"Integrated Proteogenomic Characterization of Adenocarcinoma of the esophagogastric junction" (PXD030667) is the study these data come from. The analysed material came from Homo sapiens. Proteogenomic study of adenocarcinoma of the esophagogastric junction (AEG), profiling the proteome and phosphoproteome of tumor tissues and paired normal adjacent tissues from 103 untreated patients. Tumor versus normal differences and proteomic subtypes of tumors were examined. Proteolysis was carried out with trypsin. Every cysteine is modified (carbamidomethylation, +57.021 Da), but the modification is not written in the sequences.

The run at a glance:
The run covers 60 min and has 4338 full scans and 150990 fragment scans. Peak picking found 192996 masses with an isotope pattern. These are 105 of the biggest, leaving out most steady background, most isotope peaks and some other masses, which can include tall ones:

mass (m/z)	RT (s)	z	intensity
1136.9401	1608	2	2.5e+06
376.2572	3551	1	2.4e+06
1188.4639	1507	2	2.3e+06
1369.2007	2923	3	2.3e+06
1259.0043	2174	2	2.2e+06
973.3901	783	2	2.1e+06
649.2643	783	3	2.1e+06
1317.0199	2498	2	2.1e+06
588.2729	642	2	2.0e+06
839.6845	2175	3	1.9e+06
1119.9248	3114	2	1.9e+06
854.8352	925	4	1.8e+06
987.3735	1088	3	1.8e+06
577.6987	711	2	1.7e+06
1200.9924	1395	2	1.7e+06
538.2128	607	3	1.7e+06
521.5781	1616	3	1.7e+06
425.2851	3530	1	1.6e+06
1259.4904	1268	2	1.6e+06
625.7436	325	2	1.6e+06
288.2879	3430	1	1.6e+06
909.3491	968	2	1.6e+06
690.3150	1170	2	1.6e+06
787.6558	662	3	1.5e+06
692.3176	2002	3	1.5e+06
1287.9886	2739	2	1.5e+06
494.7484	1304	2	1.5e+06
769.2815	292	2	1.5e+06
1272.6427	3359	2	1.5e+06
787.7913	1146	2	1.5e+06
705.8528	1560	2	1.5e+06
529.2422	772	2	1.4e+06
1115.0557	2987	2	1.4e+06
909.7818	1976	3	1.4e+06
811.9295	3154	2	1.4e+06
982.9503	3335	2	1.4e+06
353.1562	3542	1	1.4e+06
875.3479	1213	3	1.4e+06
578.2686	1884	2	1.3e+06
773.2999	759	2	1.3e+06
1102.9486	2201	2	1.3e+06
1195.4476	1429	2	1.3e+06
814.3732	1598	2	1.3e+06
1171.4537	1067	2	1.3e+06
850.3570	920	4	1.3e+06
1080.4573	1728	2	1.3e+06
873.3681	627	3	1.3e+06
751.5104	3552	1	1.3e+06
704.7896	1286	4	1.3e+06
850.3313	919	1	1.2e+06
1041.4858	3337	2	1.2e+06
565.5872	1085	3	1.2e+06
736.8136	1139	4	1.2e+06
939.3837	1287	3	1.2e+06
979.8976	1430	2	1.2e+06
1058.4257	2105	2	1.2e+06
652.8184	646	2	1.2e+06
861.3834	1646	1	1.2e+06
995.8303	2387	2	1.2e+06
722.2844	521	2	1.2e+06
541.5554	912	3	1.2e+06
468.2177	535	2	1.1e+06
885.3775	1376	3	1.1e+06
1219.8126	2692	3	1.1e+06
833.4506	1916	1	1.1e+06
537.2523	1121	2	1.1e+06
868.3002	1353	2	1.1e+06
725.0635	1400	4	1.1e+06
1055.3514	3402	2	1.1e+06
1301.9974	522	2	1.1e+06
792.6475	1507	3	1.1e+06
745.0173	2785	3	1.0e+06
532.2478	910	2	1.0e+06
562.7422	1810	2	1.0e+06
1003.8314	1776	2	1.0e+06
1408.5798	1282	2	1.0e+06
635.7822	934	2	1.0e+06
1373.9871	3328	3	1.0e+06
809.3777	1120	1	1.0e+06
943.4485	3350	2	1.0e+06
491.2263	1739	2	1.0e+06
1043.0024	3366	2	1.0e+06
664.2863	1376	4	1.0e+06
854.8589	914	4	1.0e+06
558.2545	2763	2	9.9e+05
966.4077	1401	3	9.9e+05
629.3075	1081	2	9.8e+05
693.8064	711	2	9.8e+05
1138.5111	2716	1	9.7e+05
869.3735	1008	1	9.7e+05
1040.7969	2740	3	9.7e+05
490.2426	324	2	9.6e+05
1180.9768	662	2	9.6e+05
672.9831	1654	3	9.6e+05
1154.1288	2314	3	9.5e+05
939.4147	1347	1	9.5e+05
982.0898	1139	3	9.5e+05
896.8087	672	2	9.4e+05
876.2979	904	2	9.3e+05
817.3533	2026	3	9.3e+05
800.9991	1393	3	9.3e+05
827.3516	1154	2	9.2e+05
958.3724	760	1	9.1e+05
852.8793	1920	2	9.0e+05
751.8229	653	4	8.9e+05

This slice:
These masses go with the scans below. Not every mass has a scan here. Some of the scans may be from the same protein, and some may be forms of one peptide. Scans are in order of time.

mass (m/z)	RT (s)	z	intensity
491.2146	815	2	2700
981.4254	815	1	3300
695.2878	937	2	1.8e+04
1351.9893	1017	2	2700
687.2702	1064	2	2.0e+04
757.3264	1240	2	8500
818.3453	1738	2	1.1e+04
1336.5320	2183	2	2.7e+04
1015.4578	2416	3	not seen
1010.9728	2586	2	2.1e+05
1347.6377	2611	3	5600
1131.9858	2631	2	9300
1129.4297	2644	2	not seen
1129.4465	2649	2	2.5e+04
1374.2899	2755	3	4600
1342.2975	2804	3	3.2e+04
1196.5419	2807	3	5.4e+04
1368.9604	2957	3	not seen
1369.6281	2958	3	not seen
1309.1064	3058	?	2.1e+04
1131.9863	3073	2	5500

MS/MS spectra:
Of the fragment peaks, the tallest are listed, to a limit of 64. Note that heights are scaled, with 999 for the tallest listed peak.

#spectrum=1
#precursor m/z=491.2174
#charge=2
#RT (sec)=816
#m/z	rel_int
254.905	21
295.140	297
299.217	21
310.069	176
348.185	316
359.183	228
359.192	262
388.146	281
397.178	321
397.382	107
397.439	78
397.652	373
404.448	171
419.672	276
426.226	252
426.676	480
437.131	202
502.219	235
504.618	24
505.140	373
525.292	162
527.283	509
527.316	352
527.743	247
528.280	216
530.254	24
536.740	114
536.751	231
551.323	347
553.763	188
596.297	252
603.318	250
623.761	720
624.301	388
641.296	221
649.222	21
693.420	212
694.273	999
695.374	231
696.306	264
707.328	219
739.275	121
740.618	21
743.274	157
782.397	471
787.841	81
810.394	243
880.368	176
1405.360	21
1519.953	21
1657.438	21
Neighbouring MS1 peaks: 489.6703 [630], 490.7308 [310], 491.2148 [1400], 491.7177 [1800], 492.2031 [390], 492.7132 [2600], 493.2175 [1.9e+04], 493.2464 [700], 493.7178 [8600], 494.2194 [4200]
Possible peptides:
1. TSVS[Phospho]PAPDK (prob. 0.99)
Assigned peaks:
348.185,y7-H3PO4(2+)
359.192,y3
397.178,y7(2+)
527.283,y5
596.297,y6-H3PO4
694.273,y6
695.374,y7-H3PO4
782.397,y8-H3PO4
880.368,y8

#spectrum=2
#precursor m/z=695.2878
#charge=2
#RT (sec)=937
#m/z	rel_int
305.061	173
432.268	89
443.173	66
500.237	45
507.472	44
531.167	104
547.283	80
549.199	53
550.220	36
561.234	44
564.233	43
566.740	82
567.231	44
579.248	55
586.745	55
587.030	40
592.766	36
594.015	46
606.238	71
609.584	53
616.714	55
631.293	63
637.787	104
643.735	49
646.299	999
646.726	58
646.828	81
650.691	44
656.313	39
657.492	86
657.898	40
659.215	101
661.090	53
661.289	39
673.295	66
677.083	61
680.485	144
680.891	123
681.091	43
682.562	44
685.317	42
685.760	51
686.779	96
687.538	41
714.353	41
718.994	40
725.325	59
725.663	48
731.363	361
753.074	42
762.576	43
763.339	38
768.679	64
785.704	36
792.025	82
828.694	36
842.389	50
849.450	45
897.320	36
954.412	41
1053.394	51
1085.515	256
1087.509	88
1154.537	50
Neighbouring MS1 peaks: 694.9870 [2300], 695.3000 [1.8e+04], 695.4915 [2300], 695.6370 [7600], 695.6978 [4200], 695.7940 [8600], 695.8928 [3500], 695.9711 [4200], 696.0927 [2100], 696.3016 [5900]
Possible peptides: none found

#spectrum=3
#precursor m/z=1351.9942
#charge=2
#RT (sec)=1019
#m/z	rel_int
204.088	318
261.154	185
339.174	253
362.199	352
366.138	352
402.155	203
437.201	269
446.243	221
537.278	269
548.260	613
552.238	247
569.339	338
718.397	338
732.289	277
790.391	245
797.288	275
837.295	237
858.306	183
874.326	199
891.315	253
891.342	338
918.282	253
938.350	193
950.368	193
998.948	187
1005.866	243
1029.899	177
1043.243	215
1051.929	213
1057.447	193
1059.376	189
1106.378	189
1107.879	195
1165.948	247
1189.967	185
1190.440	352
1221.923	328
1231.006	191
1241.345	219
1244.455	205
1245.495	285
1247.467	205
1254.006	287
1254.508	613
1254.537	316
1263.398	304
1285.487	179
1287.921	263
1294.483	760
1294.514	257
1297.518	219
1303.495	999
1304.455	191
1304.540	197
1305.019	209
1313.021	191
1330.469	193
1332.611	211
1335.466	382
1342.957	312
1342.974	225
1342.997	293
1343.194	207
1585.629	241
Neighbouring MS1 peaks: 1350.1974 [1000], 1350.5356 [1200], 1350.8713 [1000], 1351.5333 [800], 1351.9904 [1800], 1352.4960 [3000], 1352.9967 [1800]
Possible peptides:
1. ESGQEGSTDNDDS[Phospho]SS[Phospho]EKELGETNK (prob. 0.30)
2. ESGQEGSTDNDDSS[Phospho]S[Phospho]EKELGETNK (prob. 0.20)
3. ESGQEGSTDNDDS[Phospho]S[Phospho]SEKELGETNK (prob. 0.15)
Assigned peaks for the leading candidate:
261.154,y2
362.199,y3
402.155,b4
548.260,y5
790.391,y7
891.342,b9
1005.866,y17-H2O(2+)
1221.923,b22(2+)
1304.455,b13-H3PO4
1342.997,precursor-H2O(2+)

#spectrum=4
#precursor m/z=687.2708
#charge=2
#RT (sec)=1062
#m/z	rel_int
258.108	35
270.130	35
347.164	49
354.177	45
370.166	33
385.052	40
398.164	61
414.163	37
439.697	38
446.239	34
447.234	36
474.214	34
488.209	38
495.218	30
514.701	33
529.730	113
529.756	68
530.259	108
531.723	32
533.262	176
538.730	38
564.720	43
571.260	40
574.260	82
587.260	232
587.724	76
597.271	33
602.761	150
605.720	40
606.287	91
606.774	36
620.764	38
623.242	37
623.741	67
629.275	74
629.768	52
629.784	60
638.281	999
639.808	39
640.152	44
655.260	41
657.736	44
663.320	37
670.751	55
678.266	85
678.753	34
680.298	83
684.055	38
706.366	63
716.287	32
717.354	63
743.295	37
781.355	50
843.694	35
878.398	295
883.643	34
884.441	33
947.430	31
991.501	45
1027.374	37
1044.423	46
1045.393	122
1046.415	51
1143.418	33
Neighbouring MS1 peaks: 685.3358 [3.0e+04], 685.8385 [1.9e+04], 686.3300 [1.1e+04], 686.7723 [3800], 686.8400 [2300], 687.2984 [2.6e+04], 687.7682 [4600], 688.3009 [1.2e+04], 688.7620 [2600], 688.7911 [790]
Possible peptides:
1. AGAES[Phospho]PTM[Oxidation]SVDGR (prob. 0.99)
Assigned peaks:
258.108,int GAE
347.164,y3
398.164,b5-H3PO4
439.697,y8(2+)
446.239,y4
474.214,y9-H3PO4(2+)
495.218,b6-H3PO4
533.262,y5
538.730,y10-H3PO4(2+)
574.260,y11-H3PO4(2+)
587.724,y10(2+)
602.761,y12-H3PO4(2+)
623.242,y11(2+)
638.281,precursor-H3PO4(2+)
678.266,precursor-H2O(2+)
678.753,precursor-NH3(2+)
680.298,y6
743.295,b8-H3PO4
781.355,y7
878.398,y8
947.430,y9-H3PO4
1027.374,b10
1044.423,b11-H3PO4
1045.393,y9

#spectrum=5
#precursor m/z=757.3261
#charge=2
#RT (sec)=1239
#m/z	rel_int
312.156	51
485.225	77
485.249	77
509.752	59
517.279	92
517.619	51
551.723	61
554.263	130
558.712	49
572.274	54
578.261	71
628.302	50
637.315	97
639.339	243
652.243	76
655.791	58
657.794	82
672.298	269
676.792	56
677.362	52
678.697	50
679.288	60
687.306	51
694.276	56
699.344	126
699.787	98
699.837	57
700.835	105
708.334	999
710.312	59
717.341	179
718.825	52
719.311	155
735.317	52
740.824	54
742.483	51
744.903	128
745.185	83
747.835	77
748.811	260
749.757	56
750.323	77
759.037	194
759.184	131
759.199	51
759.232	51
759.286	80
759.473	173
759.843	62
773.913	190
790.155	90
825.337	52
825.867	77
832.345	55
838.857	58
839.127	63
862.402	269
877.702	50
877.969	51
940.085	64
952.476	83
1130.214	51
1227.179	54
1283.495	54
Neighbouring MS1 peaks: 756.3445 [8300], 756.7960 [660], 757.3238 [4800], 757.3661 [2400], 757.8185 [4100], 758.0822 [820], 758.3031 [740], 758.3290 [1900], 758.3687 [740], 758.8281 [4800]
Possible peptides:
1. RAGAES[Phospho]PTMSVDGR (prob. 0.60)
Assigned peaks:
485.249,b5
554.263,b6-H3PO4
652.243,b6
679.288,y13(2+)
708.334,precursor-H3PO4(2+)
748.811,precursor-NH3(2+)
832.345,b8-H2O
862.402,y8

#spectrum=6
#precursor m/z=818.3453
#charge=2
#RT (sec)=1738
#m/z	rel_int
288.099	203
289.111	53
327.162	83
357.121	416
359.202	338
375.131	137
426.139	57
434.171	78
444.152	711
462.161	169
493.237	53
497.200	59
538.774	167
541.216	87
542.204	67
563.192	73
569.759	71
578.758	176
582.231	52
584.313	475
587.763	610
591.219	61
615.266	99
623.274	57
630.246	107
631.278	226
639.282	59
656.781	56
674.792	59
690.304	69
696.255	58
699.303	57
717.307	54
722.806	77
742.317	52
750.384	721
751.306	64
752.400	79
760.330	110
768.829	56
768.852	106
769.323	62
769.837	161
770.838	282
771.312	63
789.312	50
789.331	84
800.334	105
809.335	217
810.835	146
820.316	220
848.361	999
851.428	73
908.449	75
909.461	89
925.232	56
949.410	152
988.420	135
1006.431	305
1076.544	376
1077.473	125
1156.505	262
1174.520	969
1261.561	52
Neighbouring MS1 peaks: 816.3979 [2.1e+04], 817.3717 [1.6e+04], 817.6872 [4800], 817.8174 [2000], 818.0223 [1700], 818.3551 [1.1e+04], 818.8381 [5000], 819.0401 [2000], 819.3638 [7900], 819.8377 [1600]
Possible peptides:
1. [Acetyl]-MNSSPAGTPS[Phospho]PQPSR (prob. 0.99)
Assigned peaks:
288.099,b2
289.111,int NSS
327.162,int PAGT
357.121,b3-H2O
359.202,y3
375.131,b3
434.171,a4
444.152,b4-H2O
462.161,b4
538.774,y11-H3PO4(2+)
578.758,y11-H2O(2+)
584.313,y5
587.763,y11(2+)
630.246,b6
631.278,y12(2+)
674.792,y13(2+)
722.806,y14-H2O(2+)
750.384,y7-H3PO4
751.306,y6
809.335,precursor-H2O(2+)
848.361,y7
851.428,y8-H3PO4
908.449,y9-H3PO4
949.410,y8
988.420,y9-H2O
1006.431,y9
1076.544,y11-H3PO4
1077.473,y10
1156.505,y11-H2O
1174.520,y11
1261.561,y12

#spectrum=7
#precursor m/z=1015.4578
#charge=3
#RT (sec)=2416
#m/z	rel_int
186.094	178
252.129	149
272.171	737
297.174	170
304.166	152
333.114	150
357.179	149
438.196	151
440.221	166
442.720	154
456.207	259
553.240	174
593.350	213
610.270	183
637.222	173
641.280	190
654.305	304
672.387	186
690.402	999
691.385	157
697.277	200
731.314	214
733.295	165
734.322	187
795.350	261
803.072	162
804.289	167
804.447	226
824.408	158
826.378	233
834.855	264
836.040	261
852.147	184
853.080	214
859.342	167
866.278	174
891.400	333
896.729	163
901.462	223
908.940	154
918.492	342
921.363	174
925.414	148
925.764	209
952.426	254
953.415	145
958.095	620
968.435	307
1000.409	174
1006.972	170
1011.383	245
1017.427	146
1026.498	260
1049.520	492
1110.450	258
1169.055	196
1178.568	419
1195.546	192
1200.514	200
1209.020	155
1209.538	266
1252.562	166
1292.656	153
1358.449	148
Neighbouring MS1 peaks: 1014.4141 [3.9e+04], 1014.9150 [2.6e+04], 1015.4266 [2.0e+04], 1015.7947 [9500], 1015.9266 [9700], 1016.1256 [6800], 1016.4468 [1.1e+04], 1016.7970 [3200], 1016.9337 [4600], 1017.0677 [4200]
Possible peptides:
1. TAPSPSS[Phospho]PTSPTSDATTSLEMNNPHAIPR (prob. 0.60)
2. TAPS[Phospho]PSSPTSPTSDATTSLEMNNPHAIPR (prob. 0.10)
3. TAPSPS[Phospho]SPTSPTSDATTSLEMNNPHAIPR (prob. 0.10)
4. TAPSPSSPTS[Phospho]PTSDATTSLEMNNPHAIPR (prob. 0.05)
Assigned peaks for the leading candidate:
272.171,y2
297.174,y5(2+)
357.179,b4
593.350,y5
637.222,int PSS[Phospho]PTS
690.402,y6
804.447,y7
901.462,y8-NH3
918.492,y8
958.095,y27(3+)
1026.498,y19(2+)
1049.520,y9
1169.055,y22(2+)
1178.568,y10
1252.562,y23(2+)

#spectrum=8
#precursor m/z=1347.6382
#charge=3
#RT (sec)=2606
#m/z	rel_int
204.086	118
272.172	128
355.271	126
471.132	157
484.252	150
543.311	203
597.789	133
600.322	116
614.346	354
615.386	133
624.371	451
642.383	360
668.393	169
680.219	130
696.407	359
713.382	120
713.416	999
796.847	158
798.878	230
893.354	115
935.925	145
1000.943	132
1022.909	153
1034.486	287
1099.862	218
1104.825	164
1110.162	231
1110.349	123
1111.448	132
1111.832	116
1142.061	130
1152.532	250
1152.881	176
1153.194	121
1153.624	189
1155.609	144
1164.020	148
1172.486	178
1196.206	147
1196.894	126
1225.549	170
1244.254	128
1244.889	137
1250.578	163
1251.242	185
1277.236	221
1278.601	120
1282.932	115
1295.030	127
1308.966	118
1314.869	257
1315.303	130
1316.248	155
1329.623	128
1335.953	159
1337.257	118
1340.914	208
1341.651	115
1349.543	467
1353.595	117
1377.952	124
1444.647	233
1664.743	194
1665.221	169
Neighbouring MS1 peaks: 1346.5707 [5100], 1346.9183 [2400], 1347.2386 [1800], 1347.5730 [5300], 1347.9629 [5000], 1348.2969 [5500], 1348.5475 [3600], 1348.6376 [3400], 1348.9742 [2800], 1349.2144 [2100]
Possible peptides:
1. IVVGSSVAPGNTAPSPSS[Phospho]PTSPTSDATTSLEM[Oxidation]NNPHAIPR (prob. 0.20)
2. IVVGSSVAPGNTAPSPSSPTS[Phospho]PTSDATTSLEM[Oxidation]NNPHAIPR (prob. 0.15)
3. IVVGSSVAPGNTAPS[Phospho]PSSPTSPTSDATTSLEM[Oxidation]NNPHAIPR (prob. 0.10)
4. IVVGSSVAPGNTAPSPS[Phospho]SPTSPTSDATTSLEM[Oxidation]NNPHAIPR (prob. 0.05)
Assigned peaks for the leading candidate:
272.172,y2
543.311,b6
597.789,y10(2+)
624.371,b7-H2O
642.383,b7
713.416,b8
1034.486,y19(2+)
1153.624,b13
1341.651,precursor-H2O(3+)
1444.647,y27(2+)
1664.743,y32(2+)

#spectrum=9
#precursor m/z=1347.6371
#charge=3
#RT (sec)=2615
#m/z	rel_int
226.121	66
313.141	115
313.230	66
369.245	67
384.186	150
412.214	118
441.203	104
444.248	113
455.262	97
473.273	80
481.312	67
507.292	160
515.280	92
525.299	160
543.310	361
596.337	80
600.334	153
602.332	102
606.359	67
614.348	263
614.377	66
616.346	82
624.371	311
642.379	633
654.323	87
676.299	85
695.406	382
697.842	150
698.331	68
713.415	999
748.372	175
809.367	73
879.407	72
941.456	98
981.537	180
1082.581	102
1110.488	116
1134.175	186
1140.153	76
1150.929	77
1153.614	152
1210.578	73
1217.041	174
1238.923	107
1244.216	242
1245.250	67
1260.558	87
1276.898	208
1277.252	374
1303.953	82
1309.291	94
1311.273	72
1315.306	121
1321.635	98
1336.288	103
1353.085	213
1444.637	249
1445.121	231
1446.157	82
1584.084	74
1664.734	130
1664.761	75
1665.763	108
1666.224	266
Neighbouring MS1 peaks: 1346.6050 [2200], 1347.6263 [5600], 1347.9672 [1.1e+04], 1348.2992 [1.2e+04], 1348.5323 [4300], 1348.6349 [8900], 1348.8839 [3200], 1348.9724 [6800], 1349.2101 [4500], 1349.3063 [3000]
Possible peptides:
1. IVVGSSVAPGNTAPSPSSPTS[Phospho]PTSDATTSLEM[Oxidation]NNPHAIPR (prob. 0.45)
2. IVVGSSVAPGNTAPSPSSPTSPTS[Phospho]DATTSLEM[Oxidation]NNPHAIPR (prob. 0.15)
3. IVVGSSVAPGNTAPSPSSPTSPT[Phospho]SDATTSLEM[Oxidation]NNPHAIPR (prob. 0.05)
4. IVVGSSVAPGNTAPSPSSPTSPTSDAT[Phospho]TSLEM[Oxidation]NNPHAIPR (prob. 0.05)
Assigned peaks for the leading candidate:
369.245,b4
384.186,int NTAP
525.299,b6-H2O
543.310,b6
624.371,b7-H2O
642.379,b7
654.323,y11(2+)
695.406,b8-H2O
697.842,y12(2+)
713.415,b8
748.372,y13(2+)
981.537,b11
1082.581,b12
1153.614,b13
1217.041,y22(2+)
1260.558,y23(2+)
1444.637,y27(2+)
1664.734,y32(2+)

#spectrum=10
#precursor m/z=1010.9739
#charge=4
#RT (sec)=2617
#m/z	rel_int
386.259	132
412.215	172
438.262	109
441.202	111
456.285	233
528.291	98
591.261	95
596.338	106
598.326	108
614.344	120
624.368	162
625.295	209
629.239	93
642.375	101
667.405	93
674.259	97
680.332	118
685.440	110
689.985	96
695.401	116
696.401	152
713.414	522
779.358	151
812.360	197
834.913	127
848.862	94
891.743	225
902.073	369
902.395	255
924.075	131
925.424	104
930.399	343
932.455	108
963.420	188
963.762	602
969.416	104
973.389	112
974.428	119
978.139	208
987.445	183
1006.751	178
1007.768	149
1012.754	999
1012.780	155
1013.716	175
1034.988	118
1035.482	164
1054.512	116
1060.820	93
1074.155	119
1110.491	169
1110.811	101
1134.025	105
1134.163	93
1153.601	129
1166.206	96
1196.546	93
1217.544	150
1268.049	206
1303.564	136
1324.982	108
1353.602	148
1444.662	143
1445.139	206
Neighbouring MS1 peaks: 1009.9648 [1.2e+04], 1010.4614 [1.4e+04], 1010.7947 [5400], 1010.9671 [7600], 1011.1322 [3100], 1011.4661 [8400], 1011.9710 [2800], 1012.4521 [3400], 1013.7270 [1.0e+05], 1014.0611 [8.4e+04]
Possible peptides:
1. IVVGSSVAPGNTAPS[Phospho]PSSPTSPTSDATTSLEM[Oxidation]NNPHAIPR (prob. 0.15)
2. IVVGSSVAPGNTAPSPSS[Phospho]PTSPTSDATTSLEM[Oxidation]NNPHAIPR (prob. 0.15)
3. IVVGSSVAPGNTAPSPSSPTS[Phospho]PTSDATTSLEM[Oxidation]NNPHAIPR (prob. 0.10)
4. IVVGSSVAPGNTAPSPSSPTSPTSDATTS[Phospho]LEM[Oxidation]NNPHAIPR (prob. 0.05)
Assigned peaks for the leading candidate:
438.262,b5-H2O
456.285,b5
624.368,b7-H2O
642.375,b7
689.985,y19(3+)
695.401,b8-H2O
713.414,b8
963.420,y27(3+)
963.762,y27(3+) 13C
1153.601,b13
1444.662,y27(2+)

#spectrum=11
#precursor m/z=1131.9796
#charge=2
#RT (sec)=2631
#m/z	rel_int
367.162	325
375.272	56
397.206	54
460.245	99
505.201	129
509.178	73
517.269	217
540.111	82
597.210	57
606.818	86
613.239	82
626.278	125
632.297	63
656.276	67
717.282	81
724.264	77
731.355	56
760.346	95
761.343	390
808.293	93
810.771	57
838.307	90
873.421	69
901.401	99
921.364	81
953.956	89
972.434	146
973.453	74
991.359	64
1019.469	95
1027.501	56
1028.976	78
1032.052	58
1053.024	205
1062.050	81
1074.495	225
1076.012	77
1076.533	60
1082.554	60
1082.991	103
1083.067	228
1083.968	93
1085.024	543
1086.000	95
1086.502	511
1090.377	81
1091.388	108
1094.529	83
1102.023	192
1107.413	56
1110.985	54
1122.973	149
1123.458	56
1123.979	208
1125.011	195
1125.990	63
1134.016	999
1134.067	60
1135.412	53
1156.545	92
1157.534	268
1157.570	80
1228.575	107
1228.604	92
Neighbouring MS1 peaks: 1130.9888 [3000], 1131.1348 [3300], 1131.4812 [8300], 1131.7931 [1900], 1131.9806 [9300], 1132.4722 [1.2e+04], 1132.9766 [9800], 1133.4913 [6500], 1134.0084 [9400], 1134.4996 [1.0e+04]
Possible peptides:
1. QPGTCS[Phospho]PDLAAPLDENGAVDR (prob. 0.85)
Assigned peaks:
367.162,b4-NH3
460.245,y4
517.269,y5
613.239,b6-H3PO4
760.346,y7
1082.991,precursor-H3PO4(2+)
1090.377,b10-NH3
1091.388,b10-NH3 13C
1107.413,b10
1122.973,precursor-H2O(2+)
1123.458,precursor-NH3(2+)
1156.545,y11

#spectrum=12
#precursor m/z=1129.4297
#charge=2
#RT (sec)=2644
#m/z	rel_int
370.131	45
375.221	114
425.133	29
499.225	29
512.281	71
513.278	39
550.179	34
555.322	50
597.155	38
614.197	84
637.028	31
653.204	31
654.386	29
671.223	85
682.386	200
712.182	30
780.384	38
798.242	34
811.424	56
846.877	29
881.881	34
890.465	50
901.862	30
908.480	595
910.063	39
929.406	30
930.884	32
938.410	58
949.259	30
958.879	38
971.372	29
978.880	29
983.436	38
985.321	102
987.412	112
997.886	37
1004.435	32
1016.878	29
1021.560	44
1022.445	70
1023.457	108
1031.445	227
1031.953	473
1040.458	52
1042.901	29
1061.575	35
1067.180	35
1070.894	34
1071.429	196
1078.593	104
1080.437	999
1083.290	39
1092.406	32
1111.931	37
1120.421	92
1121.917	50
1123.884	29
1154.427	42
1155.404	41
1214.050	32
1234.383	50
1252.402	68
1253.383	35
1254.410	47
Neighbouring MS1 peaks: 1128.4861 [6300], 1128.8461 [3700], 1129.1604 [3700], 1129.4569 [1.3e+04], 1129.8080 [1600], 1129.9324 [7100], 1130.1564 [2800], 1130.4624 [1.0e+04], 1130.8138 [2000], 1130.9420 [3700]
Possible peptides:
1. GEGGS[Phospho]EDGS[Phospho]EDGLPEGIHLDK (prob. 0.99)
Assigned peaks:
370.131,b5-H3PO4
375.221,y3
512.281,y4
597.155,b6
614.197,b7-H3PO4
671.223,b8-H3PO4
682.386,y6
712.182,b7
811.424,y7
846.877,y16-H3PO4(2+)
890.465,y8-H2O
908.480,y8
987.412,y19-H3PO4(2+)
1021.560,y9
1061.575,y10-NH3
1078.593,y10
1080.437,precursor-H3PO4(2+)
1092.406,y20-NH3(2+)
1120.421,precursor-H2O(2+)
1252.402,b13-H3PO4

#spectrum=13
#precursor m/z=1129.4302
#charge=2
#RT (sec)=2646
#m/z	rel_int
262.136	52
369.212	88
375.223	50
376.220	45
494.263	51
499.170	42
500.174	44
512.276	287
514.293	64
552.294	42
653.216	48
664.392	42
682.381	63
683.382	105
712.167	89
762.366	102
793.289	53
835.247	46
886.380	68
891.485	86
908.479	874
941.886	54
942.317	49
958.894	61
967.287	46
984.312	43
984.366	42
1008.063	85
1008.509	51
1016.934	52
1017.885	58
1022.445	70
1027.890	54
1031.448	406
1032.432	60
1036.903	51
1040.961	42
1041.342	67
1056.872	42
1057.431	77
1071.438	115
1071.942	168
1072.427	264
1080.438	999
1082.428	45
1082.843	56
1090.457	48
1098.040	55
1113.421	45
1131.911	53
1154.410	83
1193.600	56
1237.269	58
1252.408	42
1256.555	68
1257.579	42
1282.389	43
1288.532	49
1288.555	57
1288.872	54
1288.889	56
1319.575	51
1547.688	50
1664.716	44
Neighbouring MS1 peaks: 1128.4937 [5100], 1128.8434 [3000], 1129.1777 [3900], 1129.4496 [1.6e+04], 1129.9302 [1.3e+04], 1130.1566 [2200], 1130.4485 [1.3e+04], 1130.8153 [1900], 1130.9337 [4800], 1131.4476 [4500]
Same precursor as scan 12 and at about the same time. Recurring here: that scan's b7, y3, y4, y6 and y8.
Possible peptides:
1. GEGGS[Phospho]EDGS[Phospho]EDGLPEGIHLDK (prob. 0.90)
Assigned peaks:
262.136,y2
375.223,y3
494.263,y4-H2O
499.170,b6-H3PO4
512.276,y4
682.381,y6
712.167,b7
908.479,y8
942.317,b18(2+)
958.894,y18-H3PO4(2+)
1027.890,y19-NH3(2+)
1080.438,precursor-H3PO4(2+)
1193.600,y11
1237.269,b12
1252.408,b13-H3PO4

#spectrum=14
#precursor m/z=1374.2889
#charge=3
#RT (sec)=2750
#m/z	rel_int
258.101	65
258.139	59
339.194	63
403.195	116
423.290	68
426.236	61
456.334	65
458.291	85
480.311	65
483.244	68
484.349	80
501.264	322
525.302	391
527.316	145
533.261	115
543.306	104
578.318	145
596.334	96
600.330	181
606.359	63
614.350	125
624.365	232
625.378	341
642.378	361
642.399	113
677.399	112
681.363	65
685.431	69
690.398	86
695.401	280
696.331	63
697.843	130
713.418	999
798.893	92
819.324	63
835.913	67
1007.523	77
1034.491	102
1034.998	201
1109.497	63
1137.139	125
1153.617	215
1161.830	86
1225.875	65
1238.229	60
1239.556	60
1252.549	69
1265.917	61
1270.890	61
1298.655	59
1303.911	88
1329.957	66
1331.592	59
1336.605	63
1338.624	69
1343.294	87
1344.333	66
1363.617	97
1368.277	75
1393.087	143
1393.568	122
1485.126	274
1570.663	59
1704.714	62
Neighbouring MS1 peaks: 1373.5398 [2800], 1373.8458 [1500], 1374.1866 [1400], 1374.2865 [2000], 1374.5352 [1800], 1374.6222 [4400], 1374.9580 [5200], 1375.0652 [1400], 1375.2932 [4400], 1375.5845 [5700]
Possible peptides:
1. IVVGSSVAPGNTAPS[Phospho]PSS[Phospho]PTSPTSDATTSLEM[Oxidation]NNPHAIPR (prob. 0.20)
2. IVVGSSVAPGNTAPSPSS[Phospho]PTS[Phospho]PTSDATTSLEM[Oxidation]NNPHAIPR (prob. 0.20)
3. IVVGSSVAPGNTAPS[Phospho]PSSPTS[Phospho]PTSDATTSLEM[Oxidation]NNPHAIPR (prob. 0.20)
4. IVVGSSVAPGNTAPSPS[Phospho]S[Phospho]PTSPTSDATTSLEM[Oxidation]NNPHAIPR (prob. 0.05)
Assigned peaks for the leading candidate:
501.264,y9-CH4SO(2+)
525.302,b6-H2O
533.261,y9(2+)
543.306,b6
624.365,b7-H2O
642.378,b7
690.398,y6
695.401,b8-H2O
697.843,y12(2+)
713.418,b8
798.893,y14(2+)
1034.491,y19(2+)
1034.998,y19(2+) 13C
1153.617,b13
1368.277,precursor-H2O(3+)
1570.663,y29(2+)
1704.714,y32(2+)

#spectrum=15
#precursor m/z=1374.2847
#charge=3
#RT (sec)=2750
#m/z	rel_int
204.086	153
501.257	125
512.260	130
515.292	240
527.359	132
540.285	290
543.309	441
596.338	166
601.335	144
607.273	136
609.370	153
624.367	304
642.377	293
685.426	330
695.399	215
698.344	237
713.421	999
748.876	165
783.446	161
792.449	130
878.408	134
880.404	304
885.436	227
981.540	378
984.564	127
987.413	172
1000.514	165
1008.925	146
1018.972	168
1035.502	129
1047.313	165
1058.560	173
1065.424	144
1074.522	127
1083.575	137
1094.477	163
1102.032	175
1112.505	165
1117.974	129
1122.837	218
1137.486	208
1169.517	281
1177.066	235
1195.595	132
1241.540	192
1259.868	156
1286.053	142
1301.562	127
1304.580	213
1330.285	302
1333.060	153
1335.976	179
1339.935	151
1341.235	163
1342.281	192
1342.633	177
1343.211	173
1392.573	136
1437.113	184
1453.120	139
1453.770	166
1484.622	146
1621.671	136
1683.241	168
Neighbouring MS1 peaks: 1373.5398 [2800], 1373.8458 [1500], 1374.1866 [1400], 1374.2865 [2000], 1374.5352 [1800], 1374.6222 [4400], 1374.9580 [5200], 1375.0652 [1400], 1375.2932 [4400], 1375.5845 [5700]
Possible peptides: no confident match

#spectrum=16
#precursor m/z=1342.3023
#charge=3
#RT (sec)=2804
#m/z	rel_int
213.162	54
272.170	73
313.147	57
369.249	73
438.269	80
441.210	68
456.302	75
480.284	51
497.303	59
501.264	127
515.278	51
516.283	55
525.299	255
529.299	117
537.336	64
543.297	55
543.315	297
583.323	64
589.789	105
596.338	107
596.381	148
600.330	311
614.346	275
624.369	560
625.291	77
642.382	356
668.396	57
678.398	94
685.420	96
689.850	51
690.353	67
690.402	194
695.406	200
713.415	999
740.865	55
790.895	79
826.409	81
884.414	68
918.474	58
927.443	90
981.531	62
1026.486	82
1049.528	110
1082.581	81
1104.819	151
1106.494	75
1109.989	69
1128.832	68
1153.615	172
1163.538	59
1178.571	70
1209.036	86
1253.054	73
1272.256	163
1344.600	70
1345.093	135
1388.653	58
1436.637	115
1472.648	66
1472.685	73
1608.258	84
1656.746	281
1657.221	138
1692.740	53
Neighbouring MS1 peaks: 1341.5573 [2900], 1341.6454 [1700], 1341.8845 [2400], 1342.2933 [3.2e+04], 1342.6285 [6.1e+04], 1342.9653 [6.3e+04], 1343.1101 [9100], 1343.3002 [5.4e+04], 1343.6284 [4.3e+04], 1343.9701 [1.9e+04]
Possible peptides:
1. IVVGSSVAPGNTAPSPSSPTS[Phospho]PTSDATTSLEMNNPHAIPR (prob. 0.90)
Assigned peaks:
213.162,b2
272.170,y2
369.249,b4
438.269,b5-H2O
441.210,int PGNTA
525.299,b6-H2O
543.315,b6
589.789,y10(2+)
624.369,b7-H2O
642.382,b7
685.420,a8
689.850,y12(2+)
690.353,y12(2+) 13C
690.402,y6
695.406,b8-H2O
713.415,b8
790.895,y14(2+)
826.409,y15(2+)
918.474,y8
927.443,y17(2+)
981.531,b11
1026.486,y19(2+)
1049.528,y9
1082.581,b12
1109.989,y20(2+)
1153.615,b13
1178.571,y10
1209.036,y22(2+)
1344.600,y25(2+)
1345.093,y25(2+) 13C
1436.637,y27(2+)
1656.746,y32(2+)

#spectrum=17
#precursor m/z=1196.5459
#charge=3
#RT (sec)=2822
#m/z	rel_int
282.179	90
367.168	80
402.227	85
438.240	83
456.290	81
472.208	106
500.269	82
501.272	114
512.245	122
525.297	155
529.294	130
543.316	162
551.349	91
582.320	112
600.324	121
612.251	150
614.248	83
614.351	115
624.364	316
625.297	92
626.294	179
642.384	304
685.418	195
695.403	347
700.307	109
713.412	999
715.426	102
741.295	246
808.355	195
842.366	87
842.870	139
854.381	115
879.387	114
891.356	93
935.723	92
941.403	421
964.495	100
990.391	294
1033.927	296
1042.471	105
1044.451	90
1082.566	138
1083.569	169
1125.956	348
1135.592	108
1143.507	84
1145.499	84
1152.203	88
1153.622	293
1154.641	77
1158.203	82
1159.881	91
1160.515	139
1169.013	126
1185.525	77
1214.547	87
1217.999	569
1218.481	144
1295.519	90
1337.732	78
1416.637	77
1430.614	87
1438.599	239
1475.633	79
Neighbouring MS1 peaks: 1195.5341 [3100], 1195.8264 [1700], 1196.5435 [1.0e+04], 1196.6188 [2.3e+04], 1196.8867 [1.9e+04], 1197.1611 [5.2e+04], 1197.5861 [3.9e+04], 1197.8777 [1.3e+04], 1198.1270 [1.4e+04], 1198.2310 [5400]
Relative to scan 16, this peptide measures about 437.27 Da lighter. Shared peaks include that scan's b6, b7, b8, b12 and b13. Shifted by that mass, divided by the ion's charge: scan 16's y9 to 612.251 (y5 here), y10 to 741.295 (y6 here), y20(2+) to 891.356 (y16(2+) here), y22(2+) to 990.391 (y18(2+) here), y25(2+) to 1125.956 (y21(2+) here).
Possible peptides:
1. IVVGSSVAPGNTAPSPSSPTS[Phospho]PTSDATTSLEMNNPH (prob. 0.65)
2. IVVGSSVAPGNTAPSPSSPTSPTS[Phospho]DATTSLEMNNPH (prob. 0.20)
3. IVVGSSVAPGNTAPSPSSPTSPT[Phospho]SDATTSLEMNNPH (prob. 0.10)
Assigned peaks for the leading candidate:
367.168,y3
456.290,b5
525.297,b6-H2O
543.316,b6
612.251,y5
624.364,b7-H2O
642.384,b7
685.418,a8
695.403,b8-H2O
700.307,y13-NH3(2+)
713.412,b8
741.295,y6
842.366,y16-H3PO4(2+)
842.870,y16-H3PO4(2+) 13C
854.381,y7
891.356,y16(2+)
941.403,y8
964.495,b11-NH3
990.391,y18(2+)
1033.927,y19(2+)
1042.471,y9
1082.566,b12
1083.569,b12 13C
1125.956,y21(2+)
1135.592,b13-H2O
1143.507,y10
1153.622,b13
1169.013,y23-H3PO4(2+)
1214.547,y11
1217.999,y23(2+)
1295.519,y25-NH3(2+)
1337.732,b15

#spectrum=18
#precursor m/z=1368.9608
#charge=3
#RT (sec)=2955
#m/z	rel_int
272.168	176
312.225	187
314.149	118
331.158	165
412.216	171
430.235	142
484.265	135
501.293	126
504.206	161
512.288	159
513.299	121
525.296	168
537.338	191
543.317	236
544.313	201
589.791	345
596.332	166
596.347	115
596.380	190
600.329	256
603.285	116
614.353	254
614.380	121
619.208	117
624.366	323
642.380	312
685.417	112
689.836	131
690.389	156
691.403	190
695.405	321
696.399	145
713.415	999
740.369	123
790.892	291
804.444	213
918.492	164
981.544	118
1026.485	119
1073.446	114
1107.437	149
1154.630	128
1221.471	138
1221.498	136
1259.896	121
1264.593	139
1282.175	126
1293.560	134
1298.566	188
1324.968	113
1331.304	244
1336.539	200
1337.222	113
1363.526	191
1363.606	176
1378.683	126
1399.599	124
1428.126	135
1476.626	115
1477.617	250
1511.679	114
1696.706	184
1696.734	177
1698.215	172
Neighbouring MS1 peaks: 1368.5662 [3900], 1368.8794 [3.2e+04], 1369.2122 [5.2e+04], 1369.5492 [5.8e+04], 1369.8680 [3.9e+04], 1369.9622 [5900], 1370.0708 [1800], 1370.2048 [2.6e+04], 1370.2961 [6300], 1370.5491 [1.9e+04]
Possible peptides:
1. IVVGSSVAPGNTAPS[Phospho]PSSPTS[Phospho]PTSDATTSLEMNNPHAIPR (prob. 0.20)
2. IVVGSSVAPGNTAPS[Phospho]PSS[Phospho]PTSPTSDATTSLEMNNPHAIPR (prob. 0.20)
3. IVVGSSVAPGNTAPSPSS[Phospho]PTS[Phospho]PTSDATTSLEMNNPHAIPR (prob. 0.20)
4. IVVGSSVAPGNTAPS[Phospho]PS[Phospho]SPTSPTSDATTSLEMNNPHAIPR (prob. 0.05)
Assigned peaks for the leading candidate:
272.168,y2
312.225,b3
331.158,int VGSS
525.296,b6-H2O
543.317,b6
589.791,y10(2+)
614.380,a7
624.366,b7-H2O
642.380,b7
685.417,a8
689.836,y12(2+)
695.405,b8-H2O
713.415,b8
740.369,y13(2+)
790.892,y14(2+)
804.444,y7
918.492,y8
981.544,b11
1026.485,y19(2+)
1378.683,y12
1428.126,y26(2+)
1476.626,y27(2+)
1696.734,y32(2+)

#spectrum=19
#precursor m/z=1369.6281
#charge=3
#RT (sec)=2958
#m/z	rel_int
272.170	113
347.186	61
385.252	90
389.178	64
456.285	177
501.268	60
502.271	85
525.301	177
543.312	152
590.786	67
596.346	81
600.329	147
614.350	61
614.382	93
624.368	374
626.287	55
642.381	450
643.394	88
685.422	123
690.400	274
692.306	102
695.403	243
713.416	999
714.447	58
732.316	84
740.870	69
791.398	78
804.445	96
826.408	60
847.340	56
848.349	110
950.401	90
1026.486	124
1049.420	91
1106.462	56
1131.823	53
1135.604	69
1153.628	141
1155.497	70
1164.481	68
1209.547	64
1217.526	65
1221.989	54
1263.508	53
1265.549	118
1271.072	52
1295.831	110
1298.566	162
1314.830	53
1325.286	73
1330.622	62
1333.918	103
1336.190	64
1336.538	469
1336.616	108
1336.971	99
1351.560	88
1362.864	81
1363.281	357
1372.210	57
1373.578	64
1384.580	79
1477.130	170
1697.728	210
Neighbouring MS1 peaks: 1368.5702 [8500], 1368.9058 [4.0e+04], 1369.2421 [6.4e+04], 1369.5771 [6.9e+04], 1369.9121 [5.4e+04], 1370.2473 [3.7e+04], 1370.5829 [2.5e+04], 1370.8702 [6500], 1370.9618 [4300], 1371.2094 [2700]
Possible peptides:
1. IVVGSSVAPGNTAPSPSS[Phospho]PTS[Phospho]PTSDATTSLEMNNPHAIPR with an M+2 precursor (prob. 0.40)
2. IVVGSSVAPGNTAPSPS[Phospho]S[Phospho]PTSPTSDATTSLEMNNPHAIPR with an M+2 precursor (prob. 0.10)
3. IVVGSSVAPGNTAPSPS[Phospho]SPTS[Phospho]PTSDATTSLEMNNPHAIPR with an M+2 precursor (prob. 0.10)
4. IVVGSSVAPGNTAPS[Phospho]PSS[Phospho]PTSPTSDATTSLEMNNPHAIPR with an M+2 precursor (prob. 0.05)
Assigned peaks for the leading candidate:
272.170,y2
385.252,y3
456.285,b5
525.301,b6-H2O
543.312,b6
614.382,a7
624.368,b7-H2O
642.381,b7
685.422,a8
690.400,y6
695.403,b8-H2O
713.416,b8
804.445,y7
826.408,y15(2+)
1026.486,y19(2+)
1135.604,b13-H2O
1153.628,b13
1363.281,precursor-NH3(3+)
1384.580,y25(2+)

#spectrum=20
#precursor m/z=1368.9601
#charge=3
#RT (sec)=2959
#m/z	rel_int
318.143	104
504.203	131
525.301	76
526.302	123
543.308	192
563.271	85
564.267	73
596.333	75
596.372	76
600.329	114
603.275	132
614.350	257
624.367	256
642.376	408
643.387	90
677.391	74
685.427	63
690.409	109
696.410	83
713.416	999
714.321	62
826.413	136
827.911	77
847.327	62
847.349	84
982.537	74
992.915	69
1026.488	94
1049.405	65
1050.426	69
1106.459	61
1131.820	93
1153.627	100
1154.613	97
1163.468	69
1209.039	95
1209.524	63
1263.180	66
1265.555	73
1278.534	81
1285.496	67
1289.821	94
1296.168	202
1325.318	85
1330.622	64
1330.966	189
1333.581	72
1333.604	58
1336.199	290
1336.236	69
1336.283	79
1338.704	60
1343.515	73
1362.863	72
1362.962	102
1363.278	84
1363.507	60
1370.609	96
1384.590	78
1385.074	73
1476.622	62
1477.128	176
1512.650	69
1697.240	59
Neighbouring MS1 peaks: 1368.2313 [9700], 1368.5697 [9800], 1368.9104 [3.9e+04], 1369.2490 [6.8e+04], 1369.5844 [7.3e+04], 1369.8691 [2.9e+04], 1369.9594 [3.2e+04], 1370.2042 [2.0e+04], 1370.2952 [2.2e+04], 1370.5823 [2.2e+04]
Possible peptides:
1. IVVGSSVAPGNTAPSPSS[Phospho]PTS[Phospho]PTSDATTSLEMNNPHAIPR (prob. 0.30)
2. IVVGSSVAPGNTAPS[Phospho]PSSPTS[Phospho]PTSDATTSLEMNNPHAIPR (prob. 0.10)
3. IVVGSSVAPGNTAPSPS[Phospho]SPTS[Phospho]PTSDATTSLEMNNPHAIPR (prob. 0.05)
Assigned peaks for the leading candidate:
525.301,b6-H2O
543.308,b6
624.367,b7-H2O
642.376,b7
690.409,y6
713.416,b8
826.413,y15(2+)
1026.488,y19(2+)
1153.627,b13
1209.039,y22(2+)
1336.283,precursor-H3PO4(3+)
1362.962,precursor-H2O(3+)
1363.278,precursor-NH3(3+)
1384.590,y25(2+)
1476.622,y27(2+)
1477.128,y27(2+) 13C

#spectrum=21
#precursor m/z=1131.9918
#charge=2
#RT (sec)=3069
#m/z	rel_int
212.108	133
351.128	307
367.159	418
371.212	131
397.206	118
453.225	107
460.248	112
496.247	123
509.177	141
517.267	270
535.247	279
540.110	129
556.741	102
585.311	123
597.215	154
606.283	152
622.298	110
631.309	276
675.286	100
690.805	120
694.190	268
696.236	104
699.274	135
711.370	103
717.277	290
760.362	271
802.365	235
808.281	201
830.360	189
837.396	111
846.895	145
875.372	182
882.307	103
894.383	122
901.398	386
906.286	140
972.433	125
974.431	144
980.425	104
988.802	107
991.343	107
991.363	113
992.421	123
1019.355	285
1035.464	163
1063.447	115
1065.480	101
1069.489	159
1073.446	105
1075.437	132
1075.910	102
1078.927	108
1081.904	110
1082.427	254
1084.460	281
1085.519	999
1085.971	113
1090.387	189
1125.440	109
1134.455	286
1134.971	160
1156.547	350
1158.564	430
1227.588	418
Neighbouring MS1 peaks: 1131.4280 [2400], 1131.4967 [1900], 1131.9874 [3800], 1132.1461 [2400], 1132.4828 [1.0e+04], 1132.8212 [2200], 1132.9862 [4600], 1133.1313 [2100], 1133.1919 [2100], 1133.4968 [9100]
The same precursor as scan 11, but 7 min later. Recurring here: scan 11's y4, y5, y7 and y11.
Possible peptides:
1. QPGTCS[Phospho]PDLAAPLDENGAVDR (prob. 0.90)
Assigned peaks:
367.159,b4-NH3
397.206,int PDLA
460.248,y4
517.267,y5
540.110,int CS[Phospho]PD
631.309,y6
694.190,b6-NH3
760.362,y7
808.281,b7
875.372,y8
1019.355,b9-NH3
1085.519,y10
1090.387,b10-NH3
1156.547,y11
1227.588,y12

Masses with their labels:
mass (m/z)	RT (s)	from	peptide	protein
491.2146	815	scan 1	TSVS[Phospho]PAPDK	ZNF217
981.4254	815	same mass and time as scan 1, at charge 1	TSVS[Phospho]PAPDK	ZNF217
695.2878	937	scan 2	unassigned	-
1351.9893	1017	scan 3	ESGQEGSTDNDDS[Phospho]SS[Phospho]EKELGETNK (only a guess)	ZNF217, if the peptide is right
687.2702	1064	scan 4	AGAES[Phospho]PTM[Oxidation]SVDGR	ZNF217
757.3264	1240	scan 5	RAGAES[Phospho]PTMSVDGR (uncertain)	ZNF217, if the peptide is right
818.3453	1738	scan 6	[Acetyl]-MNSSPAGTPS[Phospho]PQPSR	SGK2 (or a close relative)
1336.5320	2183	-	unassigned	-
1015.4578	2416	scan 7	TAPSPSS[Phospho]PTSPTSDATTSLEMNNPHAIPR (site uncertain)	NUMB
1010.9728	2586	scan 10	IVVGSSVAPGNTAPS[Phospho]PSSPTSPTSDATTSLEM[Oxidation]NNPHAIPR (only a guess)	NUMB, if the peptide is right
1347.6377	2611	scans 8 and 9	IVVGSSVAPGNTAPSPSSPTS[Phospho]PTSDATTSLEM[Oxidation]NNPHAIPR (only a guess)	NUMB, if the peptide is right
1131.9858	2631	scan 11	QPGTCS[Phospho]PDLAAPLDENGAVDR	ZNF217
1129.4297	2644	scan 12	GEGGS[Phospho]EDGS[Phospho]EDGLPEGIHLDK	ZNF217
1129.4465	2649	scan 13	GEGGS[Phospho]EDGS[Phospho]EDGLPEGIHLDK	ZNF217
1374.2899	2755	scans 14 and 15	IVVGSSVAPGNTAPS[Phospho]PSS[Phospho]PTSPTSDATTSLEM[Oxidation]NNPHAIPR (only a guess)	NUMB, if the peptide is right
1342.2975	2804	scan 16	IVVGSSVAPGNTAPSPSSPTS[Phospho]PTSDATTSLEMNNPHAIPR	NUMB
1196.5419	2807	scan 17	IVVGSSVAPGNTAPSPSSPTS[Phospho]PTSDATTSLEMNNPH (site uncertain)	NUMB
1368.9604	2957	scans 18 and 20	IVVGSSVAPGNTAPSPSS[Phospho]PTS[Phospho]PTSDATTSLEMNNPHAIPR (only a guess)	NUMB, if the peptide is right
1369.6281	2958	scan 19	IVVGSSVAPGNTAPSPSS[Phospho]PTS[Phospho]PTSDATTSLEMNNPHAIPR with an M+2 precursor (only a guess)	NUMB, if the peptide is right
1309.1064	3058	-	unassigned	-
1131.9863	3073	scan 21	QPGTCS[Phospho]PDLAAPLDENGAVDR	ZNF217

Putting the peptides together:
- Scans 1, 4, 11, 12, 13 and 21: 4 peptides of Zinc finger protein 217 (ZNF217, O75362). These scans cover residues 403-457 and 845-853 of its 1048 residues. Scans 3 and 5 may belong here too.
- Scans 7, 16 and 17: 3 peptides of Protein numb homolog (NUMB, P49757). These scans cover residues 224-263 of its 651 residues. Scans 8, 9, 10, 14, 18, 19 and 20 may belong here too.